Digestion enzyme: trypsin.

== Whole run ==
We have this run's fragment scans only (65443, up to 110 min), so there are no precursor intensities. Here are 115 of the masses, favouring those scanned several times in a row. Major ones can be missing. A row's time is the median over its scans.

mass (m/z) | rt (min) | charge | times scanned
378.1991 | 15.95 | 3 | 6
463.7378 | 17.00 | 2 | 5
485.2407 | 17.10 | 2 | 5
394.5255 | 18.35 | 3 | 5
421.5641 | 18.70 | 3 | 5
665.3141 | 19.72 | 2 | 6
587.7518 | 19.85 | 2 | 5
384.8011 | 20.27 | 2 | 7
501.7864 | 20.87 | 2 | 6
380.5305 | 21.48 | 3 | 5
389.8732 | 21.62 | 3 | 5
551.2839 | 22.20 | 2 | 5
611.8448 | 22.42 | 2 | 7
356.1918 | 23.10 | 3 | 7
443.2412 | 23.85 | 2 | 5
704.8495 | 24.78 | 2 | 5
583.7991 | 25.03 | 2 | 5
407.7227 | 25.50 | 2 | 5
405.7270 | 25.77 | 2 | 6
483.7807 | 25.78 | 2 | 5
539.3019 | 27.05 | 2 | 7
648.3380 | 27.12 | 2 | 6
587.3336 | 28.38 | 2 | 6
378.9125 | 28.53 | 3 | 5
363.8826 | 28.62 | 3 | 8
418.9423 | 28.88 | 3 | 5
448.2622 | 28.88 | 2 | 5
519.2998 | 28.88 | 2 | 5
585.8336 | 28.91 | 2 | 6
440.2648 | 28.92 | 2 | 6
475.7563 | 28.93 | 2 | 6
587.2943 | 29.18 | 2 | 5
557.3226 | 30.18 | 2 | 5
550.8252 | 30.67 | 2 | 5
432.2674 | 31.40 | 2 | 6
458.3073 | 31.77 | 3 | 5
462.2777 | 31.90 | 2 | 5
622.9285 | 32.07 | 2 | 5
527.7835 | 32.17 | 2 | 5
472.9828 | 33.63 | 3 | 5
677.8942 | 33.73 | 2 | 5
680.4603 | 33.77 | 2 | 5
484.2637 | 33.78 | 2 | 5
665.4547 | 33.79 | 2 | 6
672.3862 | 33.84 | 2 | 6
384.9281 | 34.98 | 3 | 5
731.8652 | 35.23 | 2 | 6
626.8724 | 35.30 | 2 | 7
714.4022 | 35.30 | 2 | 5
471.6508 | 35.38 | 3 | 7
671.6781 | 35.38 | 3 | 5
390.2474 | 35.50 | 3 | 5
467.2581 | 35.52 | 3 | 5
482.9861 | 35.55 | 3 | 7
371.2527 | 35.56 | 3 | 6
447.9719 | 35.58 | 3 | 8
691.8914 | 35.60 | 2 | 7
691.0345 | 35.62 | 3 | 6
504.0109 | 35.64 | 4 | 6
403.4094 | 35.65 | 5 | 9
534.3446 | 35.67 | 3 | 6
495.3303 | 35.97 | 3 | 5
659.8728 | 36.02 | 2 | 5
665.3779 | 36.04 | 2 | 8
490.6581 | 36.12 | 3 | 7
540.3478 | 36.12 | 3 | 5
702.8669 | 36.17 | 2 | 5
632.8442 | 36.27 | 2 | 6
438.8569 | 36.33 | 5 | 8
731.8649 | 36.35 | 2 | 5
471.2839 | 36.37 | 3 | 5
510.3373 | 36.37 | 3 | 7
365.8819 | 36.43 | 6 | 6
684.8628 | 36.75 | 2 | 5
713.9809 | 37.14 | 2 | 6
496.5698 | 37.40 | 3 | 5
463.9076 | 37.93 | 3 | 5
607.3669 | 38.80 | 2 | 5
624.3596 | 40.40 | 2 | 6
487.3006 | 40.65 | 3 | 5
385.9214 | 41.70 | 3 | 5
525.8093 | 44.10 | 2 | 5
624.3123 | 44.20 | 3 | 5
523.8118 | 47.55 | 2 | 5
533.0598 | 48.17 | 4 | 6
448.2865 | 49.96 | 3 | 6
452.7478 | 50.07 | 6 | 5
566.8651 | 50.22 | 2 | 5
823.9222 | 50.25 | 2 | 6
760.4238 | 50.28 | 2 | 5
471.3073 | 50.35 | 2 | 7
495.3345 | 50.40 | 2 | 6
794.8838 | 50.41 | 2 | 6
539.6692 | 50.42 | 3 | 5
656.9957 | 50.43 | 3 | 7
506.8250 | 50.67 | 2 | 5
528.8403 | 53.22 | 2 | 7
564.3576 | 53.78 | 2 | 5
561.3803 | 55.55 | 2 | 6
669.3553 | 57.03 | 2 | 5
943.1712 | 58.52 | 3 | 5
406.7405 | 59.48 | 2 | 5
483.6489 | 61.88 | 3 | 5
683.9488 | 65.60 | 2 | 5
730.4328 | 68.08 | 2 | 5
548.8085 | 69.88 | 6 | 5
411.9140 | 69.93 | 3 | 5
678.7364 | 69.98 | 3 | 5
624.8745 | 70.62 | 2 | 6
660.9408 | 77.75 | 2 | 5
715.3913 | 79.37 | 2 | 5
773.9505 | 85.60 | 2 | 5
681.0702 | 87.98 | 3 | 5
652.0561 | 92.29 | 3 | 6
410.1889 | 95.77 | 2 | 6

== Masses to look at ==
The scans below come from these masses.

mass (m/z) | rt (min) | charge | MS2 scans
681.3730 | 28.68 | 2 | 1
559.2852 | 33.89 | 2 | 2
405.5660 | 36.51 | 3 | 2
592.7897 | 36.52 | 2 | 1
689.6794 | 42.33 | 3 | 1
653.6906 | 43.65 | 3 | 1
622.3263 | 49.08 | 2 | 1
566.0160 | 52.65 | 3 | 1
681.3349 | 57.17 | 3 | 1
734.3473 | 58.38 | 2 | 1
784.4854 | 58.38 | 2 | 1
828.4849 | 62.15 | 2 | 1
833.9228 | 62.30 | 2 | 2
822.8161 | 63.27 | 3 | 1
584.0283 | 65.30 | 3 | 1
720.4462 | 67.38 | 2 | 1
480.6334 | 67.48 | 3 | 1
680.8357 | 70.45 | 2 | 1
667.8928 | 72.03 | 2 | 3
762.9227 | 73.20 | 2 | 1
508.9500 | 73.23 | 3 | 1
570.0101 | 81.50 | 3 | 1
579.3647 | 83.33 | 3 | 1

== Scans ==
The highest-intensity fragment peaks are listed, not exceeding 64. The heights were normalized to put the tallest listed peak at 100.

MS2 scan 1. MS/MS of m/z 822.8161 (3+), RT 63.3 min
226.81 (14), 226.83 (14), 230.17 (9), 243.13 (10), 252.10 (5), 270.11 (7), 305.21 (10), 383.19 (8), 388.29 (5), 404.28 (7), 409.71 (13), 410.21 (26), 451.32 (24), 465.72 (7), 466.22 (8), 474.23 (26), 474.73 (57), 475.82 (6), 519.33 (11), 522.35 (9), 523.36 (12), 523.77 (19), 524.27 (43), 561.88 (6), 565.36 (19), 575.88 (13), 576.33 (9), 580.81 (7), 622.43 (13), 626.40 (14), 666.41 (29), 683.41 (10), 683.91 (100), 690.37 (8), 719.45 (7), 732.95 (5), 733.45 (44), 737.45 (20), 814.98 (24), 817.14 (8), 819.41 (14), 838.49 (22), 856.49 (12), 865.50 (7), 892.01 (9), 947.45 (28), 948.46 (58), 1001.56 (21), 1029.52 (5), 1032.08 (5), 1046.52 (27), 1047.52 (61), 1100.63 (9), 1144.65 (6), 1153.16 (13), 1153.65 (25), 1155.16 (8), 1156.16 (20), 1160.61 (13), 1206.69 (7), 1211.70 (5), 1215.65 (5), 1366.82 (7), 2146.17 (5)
Match: (tmtpro)-VK(tmtpro)NSLTDVYTATNK(tmtpro)
Reliability: 0.99
Identified fragments:
226.81 14 n/a
226.83 14 n/a
230.17 9 n/a
243.13 10 n/a
252.10 5 n/a
270.11 7 n/a
305.21 10 intact tag
383.19 8 n/a
388.29 5 n/a
404.28 7 b(1)
409.71 13 n/a
410.21 26 n/a
451.32 24 y(1)
465.72 7 n/a
466.22 8 n/a
474.23 26 n/a
474.73 57 n/a
475.82 6 b(3)(2+)
519.33 11 b(4)(2+)
522.35 9 n/a
523.36 12 n/a
523.77 19 n/a
524.27 43 n/a
561.88 6 n/a
565.36 19 y(2)
575.88 13 b(5)(2+)
576.33 9 n/a
580.81 7 n/a
622.43 13 n/a
626.40 14 b(6)(2+)
666.41 29 y(3)
683.41 10 n/a
683.91 100 b(7)(2+)
690.37 8 n/a
719.45 7 n/a
732.95 5 n/a
733.45 44 b(8)(2+)
737.45 20 y(4)
814.98 24 b(9)(2+)
817.14 8 p-NH3(3+)
819.41 14 n/a
838.49 22 y(5)
856.49 12 b(10)-H2O(2+)
865.50 7 b(10)(2+)
892.01 9 b(11)-H2O(2+)
947.45 28 n/a
948.46 58 n/a
1001.56 21 y(6)
1029.52 5 n/a
1032.08 5 y(13)(2+)
1046.52 27 n/a
1047.52 61 n/a
1100.63 9 y(7)
1144.65 6 n/a
1153.16 13 n/a
1153.65 25 n/a
1155.16 8 n/a
1156.16 20 n/a
1160.61 13 n/a
1206.69 7 n/a
1211.70 5 n/a
1215.65 5 y(8)
1366.82 7 b(7)
2146.17 5 n/a

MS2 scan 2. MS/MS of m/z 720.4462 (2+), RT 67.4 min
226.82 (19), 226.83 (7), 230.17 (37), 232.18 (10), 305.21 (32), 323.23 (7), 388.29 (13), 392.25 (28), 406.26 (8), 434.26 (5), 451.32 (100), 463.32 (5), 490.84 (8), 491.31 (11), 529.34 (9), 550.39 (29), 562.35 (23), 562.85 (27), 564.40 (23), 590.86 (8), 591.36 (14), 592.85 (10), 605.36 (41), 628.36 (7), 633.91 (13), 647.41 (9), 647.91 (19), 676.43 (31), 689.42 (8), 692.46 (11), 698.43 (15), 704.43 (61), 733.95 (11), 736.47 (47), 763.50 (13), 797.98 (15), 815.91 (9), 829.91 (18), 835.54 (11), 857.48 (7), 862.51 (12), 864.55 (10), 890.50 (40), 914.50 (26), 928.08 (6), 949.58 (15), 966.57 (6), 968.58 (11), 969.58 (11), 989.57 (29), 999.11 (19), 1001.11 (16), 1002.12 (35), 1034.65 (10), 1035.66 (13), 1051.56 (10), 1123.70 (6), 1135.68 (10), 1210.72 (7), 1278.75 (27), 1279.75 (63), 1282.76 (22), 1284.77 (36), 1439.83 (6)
Match: (tmtpro)-SVNVWVK(tmtpro)
Reliability: 0.99
Identified fragments:
226.82 19 n/a
226.83 7 n/a
230.17 37 n/a
232.18 10 n/a
305.21 32 intact tag
323.23 7 n/a
388.29 13 n/a
392.25 28 b(1)
406.26 8 n/a
434.26 5 n/a
451.32 100 y(1)
463.32 5 a(2)
490.84 8 n/a
491.31 11 b(2)
529.34 9 n/a
550.39 29 y(2)
562.35 23 n/a
562.85 27 n/a
564.40 23 n/a
590.86 8 n/a
591.36 14 n/a
592.85 10 n/a
605.36 41 b(3)
628.36 7 n/a
633.91 13 n/a
647.41 9 n/a
647.91 19 n/a
676.43 31 a(4)
689.42 8 n/a
692.46 11 n/a
698.43 15 n/a
704.43 61 b(4)
733.95 11 n/a
736.47 47 y(3)
763.50 13 n/a
797.98 15 n/a
815.91 9 n/a
829.91 18 n/a
835.54 11 y(4)
857.48 7 n/a
862.51 12 a(5)
864.55 10 n/a
890.50 40 b(5)
914.50 26 n/a
928.08 6 n/a
949.58 15 y(5)
966.57 6 n/a
968.58 11 n/a
969.58 11 n/a
989.57 29 b(6)
999.11 19 n/a
1001.11 16 n/a
1002.12 35 n/a
1034.65 10 n/a
1035.66 13 n/a
1051.56 10 n/a
1123.70 6 n/a
1135.68 10 n/a
1210.72 7 n/a
1278.75 27 n/a
1279.75 63 n/a
1282.76 22 n/a
1284.77 36 n/a
1439.83 6 n/a
Likely co-fragmented peptide: (tmtpro)-TK(tmtpro)GIDGLTAQLK(tmtpro) (3+, m/z 719.78): y(2) at 564.40, y(3) at 692.46, y(4) at 763.50, y(5) at 864.55, y(7) at 1034.65, b(5) at 1123.70

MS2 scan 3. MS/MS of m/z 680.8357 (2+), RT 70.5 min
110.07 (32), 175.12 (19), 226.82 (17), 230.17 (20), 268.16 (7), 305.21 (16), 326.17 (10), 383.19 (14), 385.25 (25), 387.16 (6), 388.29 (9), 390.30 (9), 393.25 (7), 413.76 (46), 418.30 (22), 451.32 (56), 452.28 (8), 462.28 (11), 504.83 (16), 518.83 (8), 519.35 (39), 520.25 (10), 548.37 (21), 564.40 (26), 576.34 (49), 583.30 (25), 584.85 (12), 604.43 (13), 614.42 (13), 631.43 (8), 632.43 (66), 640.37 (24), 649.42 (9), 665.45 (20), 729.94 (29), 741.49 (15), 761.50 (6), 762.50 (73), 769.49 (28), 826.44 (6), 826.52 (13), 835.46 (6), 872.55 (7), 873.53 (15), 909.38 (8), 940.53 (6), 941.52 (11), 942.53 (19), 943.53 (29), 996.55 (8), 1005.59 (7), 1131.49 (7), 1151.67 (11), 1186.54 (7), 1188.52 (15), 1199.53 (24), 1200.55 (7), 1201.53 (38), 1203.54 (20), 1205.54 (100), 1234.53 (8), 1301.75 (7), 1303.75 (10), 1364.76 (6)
Match: (tmtpro)-FTSWMGGDR
Reliability: 0.90
Identified fragments:
110.07 32 n/a
175.12 19 y(1)
226.82 17 n/a
230.17 20 n/a
268.16 7 n/a
305.21 16 intact tag
326.17 10 n/a
383.19 14 n/a
385.25 25 n/a
387.16 6 y(4)-NH3
388.29 9 n/a
390.30 9 n/a
393.25 7 n/a
413.76 46 n/a
418.30 22 n/a
451.32 56 n/a
452.28 8 b(1)
462.28 11 n/a
504.83 16 n/a
518.83 8 n/a
519.35 39 n/a
520.25 10 n/a
548.37 21 n/a
564.40 26 n/a
576.34 49 n/a
583.30 25 n/a
584.85 12 n/a
604.43 13 n/a
614.42 13 n/a
631.43 8 n/a
632.43 66 n/a
640.37 24 b(3)
649.42 9 n/a
665.45 20 n/a
729.94 29 n/a
741.49 15 n/a
761.50 6 n/a
762.50 73 n/a
769.49 28 n/a
826.44 6 b(4)
826.52 13 n/a
835.46 6 n/a
872.55 7 n/a
873.53 15 n/a
909.38 8 y(8)
940.53 6 n/a
941.52 11 n/a
942.53 19 n/a
943.53 29 n/a
996.55 8 n/a
1005.59 7 n/a
1131.49 7 n/a
1151.67 11 n/a
1186.54 7 b(8)
1188.52 15 n/a
1199.53 24 n/a
1200.55 7 n/a
1201.53 38 n/a
1203.54 20 n/a
1205.54 100 n/a
1234.53 8 n/a
1301.75 7 n/a
1303.75 10 n/a
1364.76 6 n/a
Likely co-fragmented peptide: (tmtpro)-ITLHGPLDQPTLK(tmtpro) (3+, m/z 681.08): y(1) at 451.32, b(2) at 519.35, y(2) at 564.40, b(3) at 632.43, y(3) at 665.45, y(4) at 762.50, b(4) at 769.49, y(6) at 1005.59, b(8) at 1151.67

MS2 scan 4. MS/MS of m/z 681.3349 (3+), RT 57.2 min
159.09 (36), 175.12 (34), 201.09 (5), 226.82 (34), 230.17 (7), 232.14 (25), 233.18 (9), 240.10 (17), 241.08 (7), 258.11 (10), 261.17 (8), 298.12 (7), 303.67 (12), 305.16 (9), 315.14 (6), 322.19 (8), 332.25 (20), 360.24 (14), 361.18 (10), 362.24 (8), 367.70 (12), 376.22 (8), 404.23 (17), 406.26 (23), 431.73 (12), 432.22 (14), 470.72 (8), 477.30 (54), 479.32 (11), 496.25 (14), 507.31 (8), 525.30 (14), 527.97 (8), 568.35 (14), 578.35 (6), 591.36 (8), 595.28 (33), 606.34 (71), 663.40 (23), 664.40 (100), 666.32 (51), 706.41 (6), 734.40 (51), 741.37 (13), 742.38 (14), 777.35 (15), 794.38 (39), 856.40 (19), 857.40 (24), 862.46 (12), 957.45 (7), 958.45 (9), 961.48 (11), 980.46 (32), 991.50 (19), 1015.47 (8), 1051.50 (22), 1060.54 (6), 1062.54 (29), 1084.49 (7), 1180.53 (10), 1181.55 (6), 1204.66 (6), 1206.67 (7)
Match: (tmtpro)-TAEQQEAWQAYAEGR
Reliability: 0.99
Identified fragments:
159.09 36 imm. W
175.12 34 y(1)
201.09 5 internal AE
226.82 34 n/a
230.17 7 n/a
232.14 25 y(2)
233.18 9 n/a
240.10 17 internal EQ-H2O
241.08 7 n/a
258.11 10 internal EQ
261.17 8 n/a
298.12 7 n/a
303.67 12 n/a
305.16 9 n/a
315.14 6 internal WQ
322.19 8 n/a
332.25 20 n/a
360.24 14 n/a
361.18 10 y(3)
362.24 8 n/a
367.70 12 n/a
376.22 8 n/a
404.23 17 n/a
406.26 23 b(1)
431.73 12 n/a
432.22 14 y(4)
470.72 8 n/a
477.30 54 b(2)
479.32 11 n/a
496.25 14 n/a
507.31 8 n/a
525.30 14 n/a
527.97 8 n/a
568.35 14 n/a
578.35 6 a(3)
591.36 8 n/a
595.28 33 y(5)
606.34 71 b(3)
663.40 23 n/a
664.40 100 n/a
666.32 51 y(6)
706.41 6 a(4)
734.40 51 b(4)
741.37 13 n/a
742.38 14 n/a
777.35 15 y(7)-NH3
794.38 39 y(7)
856.40 19 n/a
857.40 24 n/a
862.46 12 b(5)
957.45 7 n/a
958.45 9 n/a
961.48 11 n/a
980.46 32 y(8)
991.50 19 b(6)
1015.47 8 n/a
1051.50 22 y(9)
1060.54 6 n/a
1062.54 29 b(7)
1084.49 7 n/a
1180.53 10 y(10)
1181.55 6 n/a
1204.66 6 n/a
1206.67 7 n/a

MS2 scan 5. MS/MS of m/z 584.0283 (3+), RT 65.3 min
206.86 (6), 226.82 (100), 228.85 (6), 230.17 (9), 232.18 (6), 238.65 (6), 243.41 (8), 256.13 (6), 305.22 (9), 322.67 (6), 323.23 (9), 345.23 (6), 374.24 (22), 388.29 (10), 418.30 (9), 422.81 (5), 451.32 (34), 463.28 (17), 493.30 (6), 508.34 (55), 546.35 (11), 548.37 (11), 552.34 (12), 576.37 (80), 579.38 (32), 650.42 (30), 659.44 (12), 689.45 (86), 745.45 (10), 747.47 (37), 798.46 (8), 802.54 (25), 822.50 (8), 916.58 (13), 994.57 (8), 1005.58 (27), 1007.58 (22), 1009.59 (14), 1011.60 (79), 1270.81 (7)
Match: (tmtpro)-SALILNSPAAGK(tmtpro)
Reliability: 0.99
Identified fragments:
206.86 6 n/a
226.82 100 n/a
228.85 6 n/a
230.17 9 n/a
232.18 6 n/a
238.65 6 n/a
243.41 8 n/a
256.13 6 internal SPA
305.22 9 intact tag
322.67 6 n/a
323.23 9 n/a
345.23 6 n/a
374.24 22 y(5)(2+)
388.29 10 n/a
418.30 9 n/a
422.81 5 n/a
451.32 34 y(1)
463.28 17 b(2)
493.30 6 n/a
508.34 55 y(2)
546.35 11 n/a
548.37 11 a(3)
552.34 12 n/a
576.37 80 b(3)
579.38 32 y(3)
650.42 30 y(4)
659.44 12 n/a
689.45 86 b(4)
745.45 10 n/a
747.47 37 y(5)
798.46 8 n/a
802.54 25 b(5)
822.50 8 n/a
916.58 13 b(6)
994.57 8 n/a
1005.58 27 n/a
1007.58 22 n/a
1009.59 14 n/a
1011.60 79 n/a
1270.81 7 n/a

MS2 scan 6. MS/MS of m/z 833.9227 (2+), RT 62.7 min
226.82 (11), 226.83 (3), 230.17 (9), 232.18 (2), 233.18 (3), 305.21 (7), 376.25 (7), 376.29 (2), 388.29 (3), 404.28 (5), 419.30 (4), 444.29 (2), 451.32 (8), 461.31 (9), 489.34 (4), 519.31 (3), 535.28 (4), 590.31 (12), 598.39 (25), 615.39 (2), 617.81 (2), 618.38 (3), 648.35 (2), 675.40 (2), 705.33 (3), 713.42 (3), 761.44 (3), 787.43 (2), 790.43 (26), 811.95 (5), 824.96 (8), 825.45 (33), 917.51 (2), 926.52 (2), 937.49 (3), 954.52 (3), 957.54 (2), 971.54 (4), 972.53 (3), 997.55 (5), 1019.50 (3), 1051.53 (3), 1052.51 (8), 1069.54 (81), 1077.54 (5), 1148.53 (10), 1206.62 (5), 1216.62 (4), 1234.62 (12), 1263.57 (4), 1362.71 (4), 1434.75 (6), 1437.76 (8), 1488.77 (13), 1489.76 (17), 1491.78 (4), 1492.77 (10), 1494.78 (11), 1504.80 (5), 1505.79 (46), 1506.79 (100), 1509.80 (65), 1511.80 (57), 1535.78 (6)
Match: (tmtpro)-VDQ(deam)LSNDVNAMR
Reliability: 0.75
Identified fragments:
226.82 11 n/a
226.83 3 n/a
230.17 9 n/a
232.18 2 n/a
233.18 3 n/a
305.21 7 intact tag
376.25 7 n/a
376.29 2 a(1)
388.29 3 n/a
404.28 5 b(1)
419.30 4 n/a
444.29 2 n/a
451.32 8 n/a
461.31 9 n/a
489.34 4 n/a
519.31 3 b(2)
535.28 4 n/a
590.31 12 y(5)
598.39 25 n/a
615.39 2 n/a
617.81 2 n/a
618.38 3 n/a
648.35 2 b(3)
675.40 2 n/a
705.33 3 y(6)
713.42 3 n/a
761.44 3 b(4)
787.43 2 n/a
790.43 26 n/a
811.95 5 n/a
824.96 8 n/a
825.45 33 n/a
917.51 2 n/a
926.52 2 n/a
937.49 3 n/a
954.52 3 n/a
957.54 2 n/a
971.54 4 n/a
972.53 3 n/a
997.55 5 n/a
1019.50 3 y(9)
1051.53 3 n/a
1052.51 8 n/a
1069.54 81 n/a
1077.54 5 b(7)
1148.53 10 y(10)
1206.62 5 n/a
1216.62 4 n/a
1234.62 12 n/a
1263.57 4 y(11)
1362.71 4 n/a
1434.75 6 n/a
1437.76 8 n/a
1488.77 13 n/a
1489.76 17 n/a
1491.78 4 n/a
1492.77 10 n/a
1494.78 11 n/a
1504.80 5 n/a
1505.79 46 n/a
1506.79 100 n/a
1509.80 65 n/a
1511.80 57 n/a
1535.78 6 n/a

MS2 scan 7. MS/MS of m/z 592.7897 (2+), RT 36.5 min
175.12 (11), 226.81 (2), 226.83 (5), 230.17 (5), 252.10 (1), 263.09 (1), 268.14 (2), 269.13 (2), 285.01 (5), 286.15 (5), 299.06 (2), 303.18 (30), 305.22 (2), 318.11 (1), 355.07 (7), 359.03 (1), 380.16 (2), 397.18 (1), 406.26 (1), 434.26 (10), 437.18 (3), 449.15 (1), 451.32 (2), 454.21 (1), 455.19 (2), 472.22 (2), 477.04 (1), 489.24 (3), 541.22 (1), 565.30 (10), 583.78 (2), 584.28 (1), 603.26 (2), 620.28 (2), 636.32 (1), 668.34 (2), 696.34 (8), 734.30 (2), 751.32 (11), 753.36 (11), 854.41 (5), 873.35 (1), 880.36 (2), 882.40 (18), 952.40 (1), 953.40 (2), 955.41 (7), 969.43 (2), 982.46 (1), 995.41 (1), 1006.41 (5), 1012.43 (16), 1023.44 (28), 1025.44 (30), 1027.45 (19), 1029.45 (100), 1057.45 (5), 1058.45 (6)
Match: (tmtpro)-EMMGEQR
Reliability: 0.99
Identified fragments:
175.12 11 y(1)
226.81 2 n/a
226.83 5 n/a
230.17 5 n/a
252.10 1 n/a
263.09 1 n/a
268.14 2 n/a
269.13 2 n/a
285.01 5 n/a
286.15 5 y(2)-NH3
299.06 2 n/a
303.18 30 y(2)
305.22 2 intact tag
318.11 1 internal MGE
355.07 7 n/a
359.03 1 n/a
380.16 2 n/a
397.18 1 n/a
406.26 1 a(1)
434.26 10 b(1)
437.18 3 n/a
449.15 1 internal MMGE
451.32 2 n/a
454.21 1 n/a
455.19 2 n/a
472.22 2 y(4)-NH3
477.04 1 n/a
489.24 3 y(4)
541.22 1 n/a
565.30 10 b(2)
583.78 2 p-H2O(2+)
584.28 1 p-NH3(2+)
603.26 2 y(5)-NH3
620.28 2 y(5)
636.32 1 n/a
668.34 2 a(3)
696.34 8 b(3)
734.30 2 y(6)-NH3
751.32 11 y(6)
753.36 11 b(4)
854.41 5 a(5)
873.35 1 n/a
880.36 2 n/a
882.40 18 b(5)
952.40 1 n/a
953.40 2 n/a
955.41 7 n/a
969.43 2 n/a
982.46 1 n/a
995.41 1 n/a
1006.41 5 n/a
1012.43 16 n/a
1023.44 28 n/a
1025.44 30 n/a
1027.45 19 n/a
1029.45 100 n/a
1057.45 5 n/a
1058.45 6 n/a

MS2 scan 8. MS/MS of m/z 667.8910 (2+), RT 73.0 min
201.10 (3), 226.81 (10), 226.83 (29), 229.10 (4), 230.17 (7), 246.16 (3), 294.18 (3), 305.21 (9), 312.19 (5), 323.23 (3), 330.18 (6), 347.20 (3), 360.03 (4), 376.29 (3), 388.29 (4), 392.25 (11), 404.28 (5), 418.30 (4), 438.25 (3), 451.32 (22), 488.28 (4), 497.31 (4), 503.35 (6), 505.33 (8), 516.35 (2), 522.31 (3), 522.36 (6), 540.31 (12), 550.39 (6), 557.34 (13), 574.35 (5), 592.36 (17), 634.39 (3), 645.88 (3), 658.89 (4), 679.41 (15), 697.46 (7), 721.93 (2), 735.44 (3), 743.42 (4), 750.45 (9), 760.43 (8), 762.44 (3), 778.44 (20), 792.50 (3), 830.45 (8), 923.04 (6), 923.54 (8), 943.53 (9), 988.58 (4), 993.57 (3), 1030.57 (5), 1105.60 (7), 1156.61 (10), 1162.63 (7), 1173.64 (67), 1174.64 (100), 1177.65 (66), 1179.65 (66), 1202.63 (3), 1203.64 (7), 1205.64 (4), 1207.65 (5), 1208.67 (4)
Match: (tmtpro)-SISWPLTAR
Reliability: 0.99
Identified fragments:
201.10 3 n/a
226.81 10 n/a
226.83 29 n/a
229.10 4 n/a
230.17 7 n/a
246.16 3 y(2)
294.18 3 n/a
305.21 9 intact tag
312.19 5 n/a
323.23 3 n/a
330.18 6 y(3)-NH3
347.20 3 y(3)
360.03 4 n/a
376.29 3 n/a
388.29 4 n/a
392.25 11 b(1)
404.28 5 n/a
418.30 4 n/a
438.25 3 n/a
451.32 22 n/a
488.28 4 n/a
497.31 4 n/a
503.35 6 n/a
505.33 8 b(2)
516.35 2 n/a
522.31 3 n/a
522.36 6 n/a
540.31 12 y(5)-NH3
550.39 6 n/a
557.34 13 y(5)
574.35 5 b(3)-H2O
592.36 17 b(3)
634.39 3 n/a
645.88 3 n/a
658.89 4 p-H2O(2+)
679.41 15 n/a
697.46 7 n/a
721.93 2 n/a
735.44 3 n/a
743.42 4 y(6)
750.45 9 a(4)
760.43 8 b(4)-H2O
762.44 3 n/a
778.44 20 b(4)
792.50 3 n/a
830.45 8 y(7)
923.04 6 n/a
923.54 8 n/a
943.53 9 y(8)
988.58 4 b(6)
993.57 3 n/a
1030.57 5 n/a
1105.60 7 n/a
1156.61 10 n/a
1162.63 7 n/a
1173.64 67 n/a
1174.64 100 n/a
1177.65 66 n/a
1179.65 66 n/a
1202.63 3 n/a
1203.64 7 n/a
1205.64 4 n/a
1207.65 5 n/a
1208.67 4 n/a

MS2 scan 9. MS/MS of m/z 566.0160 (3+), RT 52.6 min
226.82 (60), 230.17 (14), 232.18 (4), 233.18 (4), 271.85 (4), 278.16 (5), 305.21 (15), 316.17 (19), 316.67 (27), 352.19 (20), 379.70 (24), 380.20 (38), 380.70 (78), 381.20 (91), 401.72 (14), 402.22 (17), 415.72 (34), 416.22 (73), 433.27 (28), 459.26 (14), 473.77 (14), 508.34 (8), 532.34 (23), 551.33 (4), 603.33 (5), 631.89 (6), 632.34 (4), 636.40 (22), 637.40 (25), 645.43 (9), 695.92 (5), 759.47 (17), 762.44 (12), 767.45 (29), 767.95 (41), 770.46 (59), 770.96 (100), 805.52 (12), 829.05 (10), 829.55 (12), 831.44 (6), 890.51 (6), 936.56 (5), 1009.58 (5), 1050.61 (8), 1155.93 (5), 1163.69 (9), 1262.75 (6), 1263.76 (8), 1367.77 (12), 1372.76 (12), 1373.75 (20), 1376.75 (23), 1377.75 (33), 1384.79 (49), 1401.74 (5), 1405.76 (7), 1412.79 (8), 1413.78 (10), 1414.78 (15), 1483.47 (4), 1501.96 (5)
Match: (tmtpro)-QVLNMPTK(tmtpro)R isolated at M+1
Reliability: 0.45
Identified fragments:
226.82 60 n/a
230.17 14 n/a
232.18 4 n/a
233.18 4 n/a
271.85 4 n/a
278.16 5 n/a
305.21 15 intact tag
316.17 19 n/a
316.67 27 n/a
352.19 20 n/a
379.70 24 n/a
380.20 38 n/a
380.70 78 n/a
381.20 91 n/a
401.72 14 n/a
402.22 17 n/a
415.72 34 n/a
416.22 73 n/a
433.27 28 b(1)
459.26 14 n/a
473.77 14 n/a
508.34 8 n/a
532.34 23 b(2)
551.33 4 n/a
603.33 5 n/a
631.89 6 y(8)(2+)
632.34 4 n/a
636.40 22 n/a
637.40 25 n/a
645.43 9 b(3)
695.92 5 n/a
759.47 17 b(4)
762.44 12 n/a
767.45 29 n/a
767.95 41 n/a
770.46 59 n/a
770.96 100 n/a
805.52 12 y(4)
829.05 10 n/a
829.55 12 n/a
831.44 6 n/a
890.51 6 b(5)
936.56 5 y(5)
1009.58 5 n/a
1050.61 8 y(6)
1155.93 5 n/a
1163.69 9 y(7)
1262.75 6 y(8)
1263.76 8 y(8) M+1
1367.77 12 n/a
1372.76 12 n/a
1373.75 20 n/a
1376.75 23 n/a
1377.75 33 n/a
1384.79 49 n/a
1401.74 5 n/a
1405.76 7 n/a
1412.79 8 n/a
1413.78 10 n/a
1414.78 15 n/a
1483.47 4 n/a
1501.96 5 n/a

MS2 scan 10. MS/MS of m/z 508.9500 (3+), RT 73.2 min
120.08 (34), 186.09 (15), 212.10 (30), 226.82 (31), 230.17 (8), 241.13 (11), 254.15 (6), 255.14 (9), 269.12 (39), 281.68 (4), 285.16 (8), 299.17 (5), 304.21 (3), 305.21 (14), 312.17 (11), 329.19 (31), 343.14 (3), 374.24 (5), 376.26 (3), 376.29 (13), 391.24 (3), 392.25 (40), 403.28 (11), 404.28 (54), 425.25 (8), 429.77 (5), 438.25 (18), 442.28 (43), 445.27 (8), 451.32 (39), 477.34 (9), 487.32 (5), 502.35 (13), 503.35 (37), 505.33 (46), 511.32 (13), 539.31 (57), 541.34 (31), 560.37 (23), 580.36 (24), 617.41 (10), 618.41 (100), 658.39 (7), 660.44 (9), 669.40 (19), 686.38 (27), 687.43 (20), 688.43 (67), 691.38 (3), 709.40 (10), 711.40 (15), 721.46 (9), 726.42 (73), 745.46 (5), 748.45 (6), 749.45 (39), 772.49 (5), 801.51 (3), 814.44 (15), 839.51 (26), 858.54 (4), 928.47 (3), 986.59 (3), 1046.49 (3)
Match: (tmtpro)-SFFQMEK(tmtpro)
Reliability: 0.99
Identified fragments:
120.08 34 imm. F
186.09 15 n/a
212.10 30 n/a
226.82 31 n/a
230.17 8 n/a
241.13 11 n/a
254.15 6 n/a
255.14 9 n/a
269.12 39 n/a
281.68 4 y(2)-H2O(2+)
285.16 8 n/a
299.17 5 n/a
304.21 3 n/a
305.21 14 intact tag
312.17 11 n/a
329.19 31 n/a
343.14 3 n/a
374.24 5 n/a
376.26 3 n/a
376.29 13 n/a
391.24 3 n/a
392.25 40 b(1)
403.28 11 n/a
404.28 54 n/a
425.25 8 n/a
429.77 5 n/a
438.25 18 n/a
442.28 43 n/a
445.27 8 n/a
451.32 39 y(1)
477.34 9 n/a
487.32 5 n/a
502.35 13 n/a
503.35 37 n/a
505.33 46 n/a
511.32 13 a(2)
539.31 57 b(2)
541.34 31 n/a
560.37 23 n/a
580.36 24 y(2)
617.41 10 n/a
618.41 100 n/a
658.39 7 a(3)
660.44 9 n/a
669.40 19 n/a
686.38 27 b(3)
687.43 20 n/a
688.43 67 n/a
691.38 3 n/a
709.40 10 n/a
711.40 15 y(3)
721.46 9 n/a
726.42 73 n/a
745.46 5 n/a
748.45 6 n/a
749.45 39 n/a
772.49 5 n/a
801.51 3 n/a
814.44 15 b(4)
839.51 26 n/a
858.54 4 n/a
928.47 3 n/a
986.59 3 n/a
1046.49 3 n/a
Likely co-fragmented peptide: (tmtpro)-VVGQLGQVLGPR (3+, m/z 509.65): y(3) at 329.19, y(4) at 442.28, b(2) at 503.35, y(5) at 541.34, b(3) at 560.37, y(6) at 669.40, b(4) at 688.43, y(7) at 726.42, b(5) at 801.51, y(8) at 839.51, b(6) at 858.54

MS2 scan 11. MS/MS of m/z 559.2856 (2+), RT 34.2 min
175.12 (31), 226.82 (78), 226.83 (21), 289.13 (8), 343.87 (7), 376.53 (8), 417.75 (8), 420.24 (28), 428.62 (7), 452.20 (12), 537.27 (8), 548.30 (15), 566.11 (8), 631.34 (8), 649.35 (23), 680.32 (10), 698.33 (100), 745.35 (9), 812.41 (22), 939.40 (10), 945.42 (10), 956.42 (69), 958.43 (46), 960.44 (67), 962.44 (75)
Match: no reliable match

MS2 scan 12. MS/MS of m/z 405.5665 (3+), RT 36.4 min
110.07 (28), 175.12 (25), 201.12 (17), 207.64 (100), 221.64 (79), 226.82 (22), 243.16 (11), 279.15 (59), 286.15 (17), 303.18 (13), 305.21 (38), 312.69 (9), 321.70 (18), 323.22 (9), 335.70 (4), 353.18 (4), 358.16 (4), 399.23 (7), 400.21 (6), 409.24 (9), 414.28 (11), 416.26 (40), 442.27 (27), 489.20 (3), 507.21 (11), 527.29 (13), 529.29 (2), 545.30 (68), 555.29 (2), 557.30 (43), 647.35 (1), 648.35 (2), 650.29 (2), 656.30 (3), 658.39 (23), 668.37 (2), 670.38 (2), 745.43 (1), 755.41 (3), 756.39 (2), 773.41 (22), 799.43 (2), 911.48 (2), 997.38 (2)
Match: (tmtpro)-HDIELQR
Reliability: 0.99
Identified fragments:
110.07 28 imm. H
175.12 25 y(1)
201.12 17 n/a
207.64 100 n/a
221.64 79 b(1)(2+)
226.82 22 n/a
243.16 11 n/a
279.15 59 b(2)(2+)
286.15 17 y(2)-NH3
303.18 13 y(2)
305.21 38 intact tag
312.69 9 n/a
321.70 18 n/a
323.22 9 n/a
335.70 4 b(3)(2+)
353.18 4 n/a
358.16 4 internal DIE
399.23 7 y(3)-NH3
400.21 6 b(4)(2+)
409.24 9 n/a
414.28 11 a(1)
416.26 40 y(3)
442.27 27 b(1)
489.20 3 n/a
507.21 11 n/a
527.29 13 y(4)-H2O
529.29 2 n/a
545.30 68 y(4)
555.29 2 n/a
557.30 43 b(2)
647.35 1 n/a
648.35 2 n/a
650.29 2 n/a
656.30 3 n/a
658.39 23 y(5)
668.37 2 n/a
670.38 2 b(3)
745.43 1 n/a
755.41 3 y(6)-H2O
756.39 2 y(6)-NH3
773.41 22 y(6)
799.43 2 b(4)
911.48 2 n/a
997.38 2 n/a

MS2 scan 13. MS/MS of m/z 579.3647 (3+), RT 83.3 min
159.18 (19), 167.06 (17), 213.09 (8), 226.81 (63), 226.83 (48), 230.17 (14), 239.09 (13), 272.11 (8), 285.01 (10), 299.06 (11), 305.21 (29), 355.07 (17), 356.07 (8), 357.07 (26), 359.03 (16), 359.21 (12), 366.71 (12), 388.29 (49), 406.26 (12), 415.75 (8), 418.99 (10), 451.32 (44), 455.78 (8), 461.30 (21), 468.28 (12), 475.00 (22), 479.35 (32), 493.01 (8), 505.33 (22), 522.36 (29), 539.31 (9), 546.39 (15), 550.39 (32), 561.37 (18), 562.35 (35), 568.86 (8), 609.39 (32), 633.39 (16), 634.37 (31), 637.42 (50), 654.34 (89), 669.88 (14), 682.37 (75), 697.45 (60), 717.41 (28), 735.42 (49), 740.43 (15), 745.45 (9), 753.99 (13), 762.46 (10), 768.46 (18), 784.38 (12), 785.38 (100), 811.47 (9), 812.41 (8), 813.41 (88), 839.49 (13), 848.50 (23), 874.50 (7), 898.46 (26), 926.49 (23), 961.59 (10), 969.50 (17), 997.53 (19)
Match: (tmtpro)-TVETLLK(tmtpro)LNP
Reliability: 0.90
Identified fragments:
159.18 19 n/a
167.06 17 n/a
213.09 8 y(2)-NH3
226.81 63 n/a
226.83 48 n/a
230.17 14 n/a
239.09 13 n/a
272.11 8 n/a
285.01 10 n/a
299.06 11 n/a
305.21 29 intact tag
355.07 17 n/a
356.07 8 n/a
357.07 26 n/a
359.03 16 n/a
359.21 12 n/a
366.71 12 n/a
388.29 49 n/a
406.26 12 b(1)
415.75 8 n/a
418.99 10 n/a
451.32 44 n/a
455.78 8 n/a
461.30 21 n/a
468.28 12 n/a
475.00 22 n/a
479.35 32 n/a
493.01 8 n/a
505.33 22 b(2)
522.36 29 n/a
539.31 9 n/a
546.39 15 n/a
550.39 32 n/a
561.37 18 n/a
562.35 35 n/a
568.86 8 n/a
609.39 32 n/a
633.39 16 n/a
634.37 31 b(3)
637.42 50 n/a
654.34 89 n/a
669.88 14 n/a
682.37 75 n/a
697.45 60 b(7)(2+)
717.41 28 b(4)-H2O
735.42 49 b(4)
740.43 15 n/a
745.45 9 n/a
753.99 13 b(8)(2+)
762.46 10 n/a
768.46 18 n/a
784.38 12 n/a
785.38 100 n/a
811.47 9 n/a
812.41 8 n/a
813.41 88 n/a
839.49 13 n/a
848.50 23 b(5)
874.50 7 n/a
898.46 26 n/a
926.49 23 n/a
961.59 10 b(6)
969.50 17 n/a
997.53 19 n/a

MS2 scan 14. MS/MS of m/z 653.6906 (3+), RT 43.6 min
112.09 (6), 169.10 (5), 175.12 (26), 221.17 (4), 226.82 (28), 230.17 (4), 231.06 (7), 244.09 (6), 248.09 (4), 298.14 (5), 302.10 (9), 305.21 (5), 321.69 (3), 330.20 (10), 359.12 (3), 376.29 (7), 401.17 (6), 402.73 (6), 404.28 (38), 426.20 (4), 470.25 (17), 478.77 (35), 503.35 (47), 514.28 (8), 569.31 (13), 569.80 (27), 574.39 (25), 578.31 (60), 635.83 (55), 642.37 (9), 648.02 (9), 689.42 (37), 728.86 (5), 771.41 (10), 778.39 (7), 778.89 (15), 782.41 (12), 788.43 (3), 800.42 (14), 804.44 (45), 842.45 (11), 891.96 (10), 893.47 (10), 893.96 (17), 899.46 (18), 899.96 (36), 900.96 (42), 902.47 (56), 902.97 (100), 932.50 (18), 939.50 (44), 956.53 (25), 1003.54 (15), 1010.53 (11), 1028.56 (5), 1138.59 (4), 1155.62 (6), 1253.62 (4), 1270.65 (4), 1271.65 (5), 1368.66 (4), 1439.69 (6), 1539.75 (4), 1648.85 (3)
Match: (tmtpro)-VVADDQAPAEQSLRR
Reliability: 0.99
Identified fragments:
112.09 6 imm. R-NH3
169.10 5 internal AP
175.12 26 y(1)
221.17 4 n/a
226.82 28 n/a
230.17 4 n/a
231.06 7 internal DD
244.09 6 internal DQ
248.09 4 n/a
298.14 5 internal PAE
302.10 9 internal ADD
305.21 5 intact tag
321.69 3 y(5)-NH3(2+)
330.20 10 y(5)(2+)
359.12 3 internal DDQ
376.29 7 a(1)
401.17 6 internal VADD
402.73 6 n/a
404.28 38 b(1)
426.20 4 internal PAEQ
470.25 17 y(8)-NH3(2+)
478.77 35 y(8)(2+)
503.35 47 b(2)
514.28 8 n/a
569.31 13 y(10)-H2O(2+)
569.80 27 y(10)-NH3(2+)
574.39 25 b(3)
578.31 60 y(10)(2+)
635.83 55 y(11)(2+)
642.37 9 y(5)-NH3
648.02 9 p-NH3(3+)
689.42 37 b(4)
728.86 5 y(13)(2+)
771.41 10 y(6)-NH3
778.39 7 y(14)(2+)
778.89 15 n/a
782.41 12 n/a
788.43 3 y(6)
800.42 14 n/a
804.44 45 b(5)
842.45 11 y(7)-NH3
891.96 10 n/a
893.47 10 n/a
893.96 17 n/a
899.46 18 n/a
899.96 36 n/a
900.96 42 n/a
902.47 56 n/a
902.97 100 n/a
932.50 18 b(6)
939.50 44 y(8)-NH3
956.53 25 y(8)
1003.54 15 b(7)
1010.53 11 y(9)-NH3
1028.56 5 n/a
1138.59 4 y(10)-NH3
1155.62 6 y(10)
1253.62 4 y(11)-NH3
1270.65 4 y(11)
1271.65 5 y(11) M+1
1368.66 4 y(12)-NH3
1439.69 6 y(13)-NH3
1539.75 4 n/a
1648.85 3 n/a

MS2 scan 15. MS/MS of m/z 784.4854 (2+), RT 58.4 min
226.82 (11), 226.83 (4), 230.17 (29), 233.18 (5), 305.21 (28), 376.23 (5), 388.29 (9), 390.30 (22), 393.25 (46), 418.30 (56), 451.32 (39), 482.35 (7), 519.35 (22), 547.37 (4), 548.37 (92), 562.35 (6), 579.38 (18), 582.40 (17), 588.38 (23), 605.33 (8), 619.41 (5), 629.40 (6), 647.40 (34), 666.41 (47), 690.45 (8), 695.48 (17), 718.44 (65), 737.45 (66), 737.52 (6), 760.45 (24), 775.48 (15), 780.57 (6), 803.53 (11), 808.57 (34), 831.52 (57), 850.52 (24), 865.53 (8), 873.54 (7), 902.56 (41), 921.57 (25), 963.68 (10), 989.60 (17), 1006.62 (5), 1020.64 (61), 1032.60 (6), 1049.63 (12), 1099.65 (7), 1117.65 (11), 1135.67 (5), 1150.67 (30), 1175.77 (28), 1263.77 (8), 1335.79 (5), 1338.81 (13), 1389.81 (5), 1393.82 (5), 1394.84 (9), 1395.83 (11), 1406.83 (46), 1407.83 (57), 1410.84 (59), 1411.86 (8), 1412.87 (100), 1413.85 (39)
Match: (tmtpro)-LTQAIASQK(tmtpro)
Reliability: 0.99
Identified fragments:
226.82 11 n/a
226.83 4 n/a
230.17 29 n/a
233.18 5 n/a
305.21 28 intact tag
376.23 5 n/a
388.29 9 n/a
390.30 22 a(1)
393.25 46 n/a
418.30 56 b(1)
451.32 39 y(1)
482.35 7 n/a
519.35 22 b(2)
547.37 4 n/a
548.37 92 n/a
562.35 6 y(2)-NH3
579.38 18 y(2)
582.40 17 n/a
588.38 23 n/a
605.33 8 n/a
619.41 5 a(3)
629.40 6 b(3)-H2O
647.40 34 b(3)
666.41 47 y(3)
690.45 8 a(4)
695.48 17 n/a
718.44 65 b(4)
737.45 66 y(4)
737.52 6 n/a
760.45 24 n/a
775.48 15 p-H2O(2+)
780.57 6 n/a
803.53 11 a(5)
808.57 34 n/a
831.52 57 b(5)
850.52 24 n/a
865.53 8 n/a
873.54 7 n/a
902.56 41 b(6)
921.57 25 y(6)
963.68 10 n/a
989.60 17 b(7)
1006.62 5 n/a
1020.64 61 n/a
1032.60 6 y(7)-NH3
1049.63 12 y(7)
1099.65 7 b(8)-H2O
1117.65 11 b(8)
1135.67 5 n/a
1150.67 30 y(8)
1175.77 28 n/a
1263.77 8 n/a
1335.79 5 n/a
1338.81 13 n/a
1389.81 5 n/a
1393.82 5 n/a
1394.84 9 n/a
1395.83 11 n/a
1406.83 46 n/a
1407.83 57 n/a
1410.84 59 n/a
1411.86 8 n/a
1412.87 100 n/a
1413.85 39 n/a

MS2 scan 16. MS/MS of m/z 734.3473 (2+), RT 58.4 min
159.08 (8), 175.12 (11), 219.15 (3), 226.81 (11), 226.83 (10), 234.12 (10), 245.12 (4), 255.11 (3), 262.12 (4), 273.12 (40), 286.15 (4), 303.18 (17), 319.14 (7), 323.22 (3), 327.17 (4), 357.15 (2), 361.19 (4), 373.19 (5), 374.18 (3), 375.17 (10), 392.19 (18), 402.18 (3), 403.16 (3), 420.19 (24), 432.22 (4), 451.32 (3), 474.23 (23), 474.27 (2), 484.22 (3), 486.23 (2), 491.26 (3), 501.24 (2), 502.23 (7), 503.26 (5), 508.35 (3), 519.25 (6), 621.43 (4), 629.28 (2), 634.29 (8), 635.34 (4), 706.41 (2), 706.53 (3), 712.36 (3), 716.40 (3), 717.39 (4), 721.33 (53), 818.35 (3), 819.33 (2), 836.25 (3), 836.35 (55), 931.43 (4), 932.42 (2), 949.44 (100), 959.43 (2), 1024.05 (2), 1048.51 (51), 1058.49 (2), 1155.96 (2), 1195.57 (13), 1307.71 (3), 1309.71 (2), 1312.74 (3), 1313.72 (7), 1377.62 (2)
Match: TGNFVIDSMAEQR
Reliability: 0.99
Identified fragments:
159.08 8 b(2)
175.12 11 y(1)
219.15 3 n/a
226.81 11 n/a
226.83 10 n/a
234.12 10 internal NF-CO
245.12 4 a(3)
255.11 3 b(3)-H2O
262.12 4 internal NF
273.12 40 b(3)
286.15 4 y(2)-NH3
303.18 17 y(2)
319.14 7 internal GNF
323.22 3 n/a
327.17 4 n/a
357.15 2 n/a
361.19 4 internal NFV
373.19 5 n/a
374.18 3 n/a
375.17 10 n/a
392.19 18 a(4)
402.18 3 b(4)-H2O
403.16 3 b(4)-NH3
420.19 24 b(4)
432.22 4 y(3)
451.32 3 n/a
474.23 23 n/a
474.27 2 n/a
484.22 3 n/a
486.23 2 y(4)-NH3
491.26 3 a(5)
501.24 2 b(5)-H2O
502.23 7 b(5)-NH3
503.26 5 y(4)
508.35 3 n/a
519.25 6 b(5)
621.43 4 n/a
629.28 2 n/a
634.29 8 y(5)
635.34 4 n/a
706.41 2 n/a
706.53 3 n/a
712.36 3 n/a
716.40 3 n/a
717.39 4 n/a
721.33 53 y(6)
818.35 3 y(7)-H2O
819.33 2 y(7)-NH3
836.25 3 n/a
836.35 55 y(7)
931.43 4 y(8)-H2O
932.42 2 y(8)-NH3
949.44 100 y(8)
959.43 2 n/a
1024.05 2 n/a
1048.51 51 y(9)
1058.49 2 n/a
1155.96 2 n/a
1195.57 13 y(10)
1307.71 3 n/a
1309.71 2 n/a
1312.74 3 n/a
1313.72 7 n/a
1377.62 2 n/a

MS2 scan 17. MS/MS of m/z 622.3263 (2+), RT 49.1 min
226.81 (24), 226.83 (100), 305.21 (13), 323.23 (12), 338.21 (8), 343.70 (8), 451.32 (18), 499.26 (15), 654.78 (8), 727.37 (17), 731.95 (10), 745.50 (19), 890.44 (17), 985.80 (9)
Match: no confident match

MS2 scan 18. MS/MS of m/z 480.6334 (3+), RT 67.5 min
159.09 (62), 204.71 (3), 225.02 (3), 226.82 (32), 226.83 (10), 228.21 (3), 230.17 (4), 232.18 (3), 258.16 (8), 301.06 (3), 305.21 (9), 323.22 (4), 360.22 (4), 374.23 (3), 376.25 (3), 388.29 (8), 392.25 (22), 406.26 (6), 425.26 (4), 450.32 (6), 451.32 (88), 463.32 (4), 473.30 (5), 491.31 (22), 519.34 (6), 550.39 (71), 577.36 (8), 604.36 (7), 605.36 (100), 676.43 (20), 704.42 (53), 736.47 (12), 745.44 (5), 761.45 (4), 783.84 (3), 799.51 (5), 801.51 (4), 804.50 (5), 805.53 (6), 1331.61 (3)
Same neutral mass as scan 2, at another charge and at about the same time. The peaks in common include that scan's b(1), b(2), b(3), b(4), y(1), y(2) and y(3).
Match: (tmtpro)-SVNVWVK(tmtpro)
Reliability: 0.99
Identified fragments:
159.09 62 imm. W
204.71 3 n/a
225.02 3 n/a
226.82 32 n/a
226.83 10 n/a
228.21 3 n/a
230.17 4 n/a
232.18 3 n/a
258.16 8 n/a
301.06 3 n/a
305.21 9 intact tag
323.22 4 n/a
360.22 4 y(3)-NH3(2+)
374.23 3 n/a
376.25 3 n/a
388.29 8 n/a
392.25 22 b(1)
406.26 6 n/a
425.26 4 n/a
450.32 6 n/a
451.32 88 y(1)
463.32 4 a(2)
473.30 5 b(2)-H2O
491.31 22 b(2)
519.34 6 n/a
550.39 71 y(2)
577.36 8 a(3)
604.36 7 n/a
605.36 100 b(3)
676.43 20 a(4)
704.42 53 b(4)
736.47 12 y(3)
745.44 5 n/a
761.45 4 n/a
783.84 3 n/a
799.51 5 n/a
801.51 4 n/a
804.50 5 n/a
805.53 6 n/a
1331.61 3 n/a

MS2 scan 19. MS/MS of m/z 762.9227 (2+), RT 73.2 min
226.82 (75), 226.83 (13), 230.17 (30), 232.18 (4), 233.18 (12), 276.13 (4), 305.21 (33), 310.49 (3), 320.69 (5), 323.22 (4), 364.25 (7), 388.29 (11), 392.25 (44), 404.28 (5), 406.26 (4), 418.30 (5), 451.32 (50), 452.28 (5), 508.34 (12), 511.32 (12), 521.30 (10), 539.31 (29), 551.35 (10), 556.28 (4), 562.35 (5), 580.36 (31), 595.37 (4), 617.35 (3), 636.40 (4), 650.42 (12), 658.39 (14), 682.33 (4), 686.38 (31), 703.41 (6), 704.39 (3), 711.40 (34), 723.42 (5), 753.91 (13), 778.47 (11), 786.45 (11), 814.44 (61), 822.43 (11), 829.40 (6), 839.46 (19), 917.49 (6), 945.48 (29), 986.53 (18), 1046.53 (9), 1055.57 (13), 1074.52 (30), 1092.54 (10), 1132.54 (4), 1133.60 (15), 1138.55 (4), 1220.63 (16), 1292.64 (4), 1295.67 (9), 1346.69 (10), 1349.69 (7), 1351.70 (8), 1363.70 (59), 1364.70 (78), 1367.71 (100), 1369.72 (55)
The same neutral mass as scan 10, in a different charge state and at about the same time. Recurring here: scan 10's b(1), b(2), b(3), b(4), y(1), y(2) and y(3).
Match: (tmtpro)-SFFQMEK(tmtpro)
Reliability: 0.99
Identified fragments:
226.82 75 n/a
226.83 13 n/a
230.17 30 n/a
232.18 4 n/a
233.18 12 n/a
276.13 4 n/a
305.21 33 intact tag
310.49 3 n/a
320.69 5 n/a
323.22 4 n/a
364.25 7 a(1)
388.29 11 n/a
392.25 44 b(1)
404.28 5 n/a
406.26 4 n/a
418.30 5 n/a
451.32 50 y(1)
452.28 5 n/a
508.34 12 n/a
511.32 12 a(2)
521.30 10 b(2)-H2O
539.31 29 b(2)
551.35 10 n/a
556.28 4 n/a
562.35 5 y(2)-H2O
580.36 31 y(2)
595.37 4 n/a
617.35 3 n/a
636.40 4 n/a
650.42 12 n/a
658.39 14 a(3)
682.33 4 n/a
686.38 31 b(3)
703.41 6 n/a
704.39 3 n/a
711.40 34 y(3)
723.42 5 n/a
753.91 13 p-H2O(2+)
778.47 11 n/a
786.45 11 a(4)
814.44 61 b(4)
822.43 11 y(4)-NH3
829.40 6 n/a
839.46 19 y(4)
917.49 6 a(5)
945.48 29 b(5)
986.53 18 y(5)
1046.53 9 a(6)
1055.57 13 n/a
1074.52 30 b(6)
1092.54 10 n/a
1132.54 4 n/a
1133.60 15 y(6)
1138.55 4 n/a
1220.63 16 n/a
1292.64 4 n/a
1295.67 9 n/a
1346.69 10 n/a
1349.69 7 n/a
1351.70 8 n/a
1363.70 59 n/a
1364.70 78 n/a
1367.71 100 n/a
1369.72 55 n/a

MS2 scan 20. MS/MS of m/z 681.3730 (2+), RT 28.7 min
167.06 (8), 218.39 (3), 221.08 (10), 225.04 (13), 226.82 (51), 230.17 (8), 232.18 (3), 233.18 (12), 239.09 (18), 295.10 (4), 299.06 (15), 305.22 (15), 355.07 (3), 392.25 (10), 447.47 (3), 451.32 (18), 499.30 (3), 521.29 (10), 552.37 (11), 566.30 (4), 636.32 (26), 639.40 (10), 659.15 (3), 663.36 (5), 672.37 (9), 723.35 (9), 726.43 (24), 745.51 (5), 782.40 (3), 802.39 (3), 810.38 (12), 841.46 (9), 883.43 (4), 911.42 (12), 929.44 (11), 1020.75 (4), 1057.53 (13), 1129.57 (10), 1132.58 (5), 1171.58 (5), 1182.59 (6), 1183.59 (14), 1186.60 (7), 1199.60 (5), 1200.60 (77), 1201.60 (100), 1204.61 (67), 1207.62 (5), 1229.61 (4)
Match: (tmtpro)-SEDSSTK(tmtpro)
Reliability: 0.99
Identified fragments:
167.06 8 n/a
218.39 3 n/a
221.08 10 n/a
225.04 13 n/a
226.82 51 n/a
230.17 8 n/a
232.18 3 n/a
233.18 12 n/a
239.09 18 n/a
295.10 4 n/a
299.06 15 n/a
305.22 15 intact tag
355.07 3 n/a
392.25 10 b(1)
447.47 3 n/a
451.32 18 y(1)
499.30 3 n/a
521.29 10 b(2)
552.37 11 y(2)
566.30 4 n/a
636.32 26 b(3)
639.40 10 y(3)
659.15 3 n/a
663.36 5 n/a
672.37 9 p-H2O(2+)
723.35 9 b(4)
726.43 24 y(4)
745.51 5 n/a
782.40 3 n/a
802.39 3 n/a
810.38 12 b(5)
841.46 9 y(5)
883.43 4 a(6)
911.42 12 b(6)
929.44 11 n/a
1020.75 4 n/a
1057.53 13 n/a
1129.57 10 n/a
1132.58 5 n/a
1171.58 5 n/a
1182.59 6 n/a
1183.59 14 n/a
1186.60 7 n/a
1199.60 5 n/a
1200.60 77 n/a
1201.60 100 n/a
1204.61 67 n/a
1207.62 5 n/a
1229.61 4 n/a

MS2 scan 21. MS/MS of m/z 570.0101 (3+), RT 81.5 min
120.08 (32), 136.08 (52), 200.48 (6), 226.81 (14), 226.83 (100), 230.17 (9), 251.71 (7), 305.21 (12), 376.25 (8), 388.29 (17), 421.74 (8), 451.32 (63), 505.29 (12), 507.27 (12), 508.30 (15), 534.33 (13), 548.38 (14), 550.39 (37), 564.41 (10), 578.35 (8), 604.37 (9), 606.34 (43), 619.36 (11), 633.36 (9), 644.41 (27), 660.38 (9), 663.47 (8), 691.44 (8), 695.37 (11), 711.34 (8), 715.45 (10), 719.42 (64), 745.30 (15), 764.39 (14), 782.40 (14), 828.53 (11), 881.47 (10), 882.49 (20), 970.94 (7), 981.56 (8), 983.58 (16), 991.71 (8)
Match: (tmtpro)-AETLYYIVK(tmtpro)
Reliability: 0.99
Identified fragments:
120.08 32 n/a
136.08 52 imm. Y
200.48 6 n/a
226.81 14 n/a
226.83 100 n/a
230.17 9 n/a
251.71 7 n/a
305.21 12 intact tag
376.25 8 b(1)
388.29 17 n/a
421.74 8 n/a
451.32 63 y(1)
505.29 12 b(2)
507.27 12 n/a
508.30 15 n/a
534.33 13 n/a
548.38 14 n/a
550.39 37 y(2)
564.41 10 n/a
578.35 8 a(3)
604.37 9 n/a
606.34 43 b(3)
619.36 11 n/a
633.36 9 n/a
644.41 27 n/a
660.38 9 n/a
663.47 8 y(3)
691.44 8 a(4)
695.37 11 n/a
711.34 8 n/a
715.45 10 n/a
719.42 64 b(4)
745.30 15 n/a
764.39 14 n/a
782.40 14 n/a
828.53 11 n/a
881.47 10 n/a
882.49 20 b(5)
970.94 7 n/a
981.56 8 n/a
983.58 16 n/a
991.71 8 n/a

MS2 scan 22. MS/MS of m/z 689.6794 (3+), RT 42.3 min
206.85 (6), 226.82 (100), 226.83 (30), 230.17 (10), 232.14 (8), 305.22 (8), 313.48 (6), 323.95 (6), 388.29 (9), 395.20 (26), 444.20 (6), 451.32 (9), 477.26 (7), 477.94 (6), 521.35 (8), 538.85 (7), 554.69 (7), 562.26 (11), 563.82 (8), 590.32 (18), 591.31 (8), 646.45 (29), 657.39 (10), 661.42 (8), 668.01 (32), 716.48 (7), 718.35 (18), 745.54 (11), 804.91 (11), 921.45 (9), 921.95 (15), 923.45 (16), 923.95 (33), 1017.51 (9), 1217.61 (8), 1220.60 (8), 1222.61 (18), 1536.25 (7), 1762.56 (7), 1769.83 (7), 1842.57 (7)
Match: unassigned

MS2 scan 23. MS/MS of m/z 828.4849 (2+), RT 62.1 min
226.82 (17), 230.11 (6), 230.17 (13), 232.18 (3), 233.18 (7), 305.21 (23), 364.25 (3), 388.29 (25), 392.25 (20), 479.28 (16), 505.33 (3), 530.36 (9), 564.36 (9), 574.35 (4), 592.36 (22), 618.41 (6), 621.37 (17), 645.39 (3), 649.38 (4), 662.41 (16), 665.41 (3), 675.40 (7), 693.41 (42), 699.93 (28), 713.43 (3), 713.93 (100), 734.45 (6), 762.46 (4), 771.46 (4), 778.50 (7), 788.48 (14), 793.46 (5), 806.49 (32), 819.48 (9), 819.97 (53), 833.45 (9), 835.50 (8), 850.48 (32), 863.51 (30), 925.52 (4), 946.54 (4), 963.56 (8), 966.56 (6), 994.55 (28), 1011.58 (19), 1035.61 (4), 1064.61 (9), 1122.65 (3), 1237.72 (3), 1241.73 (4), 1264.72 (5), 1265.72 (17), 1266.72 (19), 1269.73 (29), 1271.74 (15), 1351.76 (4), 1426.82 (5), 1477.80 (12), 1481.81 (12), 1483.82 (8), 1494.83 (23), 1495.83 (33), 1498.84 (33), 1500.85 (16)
Match: no reliable match

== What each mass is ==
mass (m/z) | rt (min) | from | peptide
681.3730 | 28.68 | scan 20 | (tmtpro)-SEDSSTK(tmtpro)
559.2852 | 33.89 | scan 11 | no label
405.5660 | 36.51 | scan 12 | (tmtpro)-HDIELQR
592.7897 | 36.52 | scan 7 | (tmtpro)-EMMGEQR
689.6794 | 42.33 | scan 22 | no label
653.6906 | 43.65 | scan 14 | (tmtpro)-VVADDQAPAEQSLRR
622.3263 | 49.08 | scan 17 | no label
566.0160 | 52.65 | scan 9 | (tmtpro)-QVLNMPTK(tmtpro)R isolated at M+1 (only a guess)
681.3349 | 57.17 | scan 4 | (tmtpro)-TAEQQEAWQAYAEGR
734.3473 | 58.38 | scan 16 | TGNFVIDSMAEQR
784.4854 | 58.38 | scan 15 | (tmtpro)-LTQAIASQK(tmtpro)
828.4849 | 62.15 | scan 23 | no label
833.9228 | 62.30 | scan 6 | (tmtpro)-VDQ(deam)LSNDVNAMR (uncertain)
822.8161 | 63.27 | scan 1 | (tmtpro)-VK(tmtpro)NSLTDVYTATNK(tmtpro)
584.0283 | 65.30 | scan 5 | (tmtpro)-SALILNSPAAGK(tmtpro)
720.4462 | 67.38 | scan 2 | (tmtpro)-SVNVWVK(tmtpro)
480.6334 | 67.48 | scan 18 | (tmtpro)-SVNVWVK(tmtpro)
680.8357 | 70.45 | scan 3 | (tmtpro)-FTSWMGGDR
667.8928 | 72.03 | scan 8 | (tmtpro)-SISWPLTAR
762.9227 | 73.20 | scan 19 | (tmtpro)-SFFQMEK(tmtpro)
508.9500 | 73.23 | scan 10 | (tmtpro)-SFFQMEK(tmtpro)
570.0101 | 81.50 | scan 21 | (tmtpro)-AETLYYIVK(tmtpro)
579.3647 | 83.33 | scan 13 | (tmtpro)-TVETLLK(tmtpro)LNP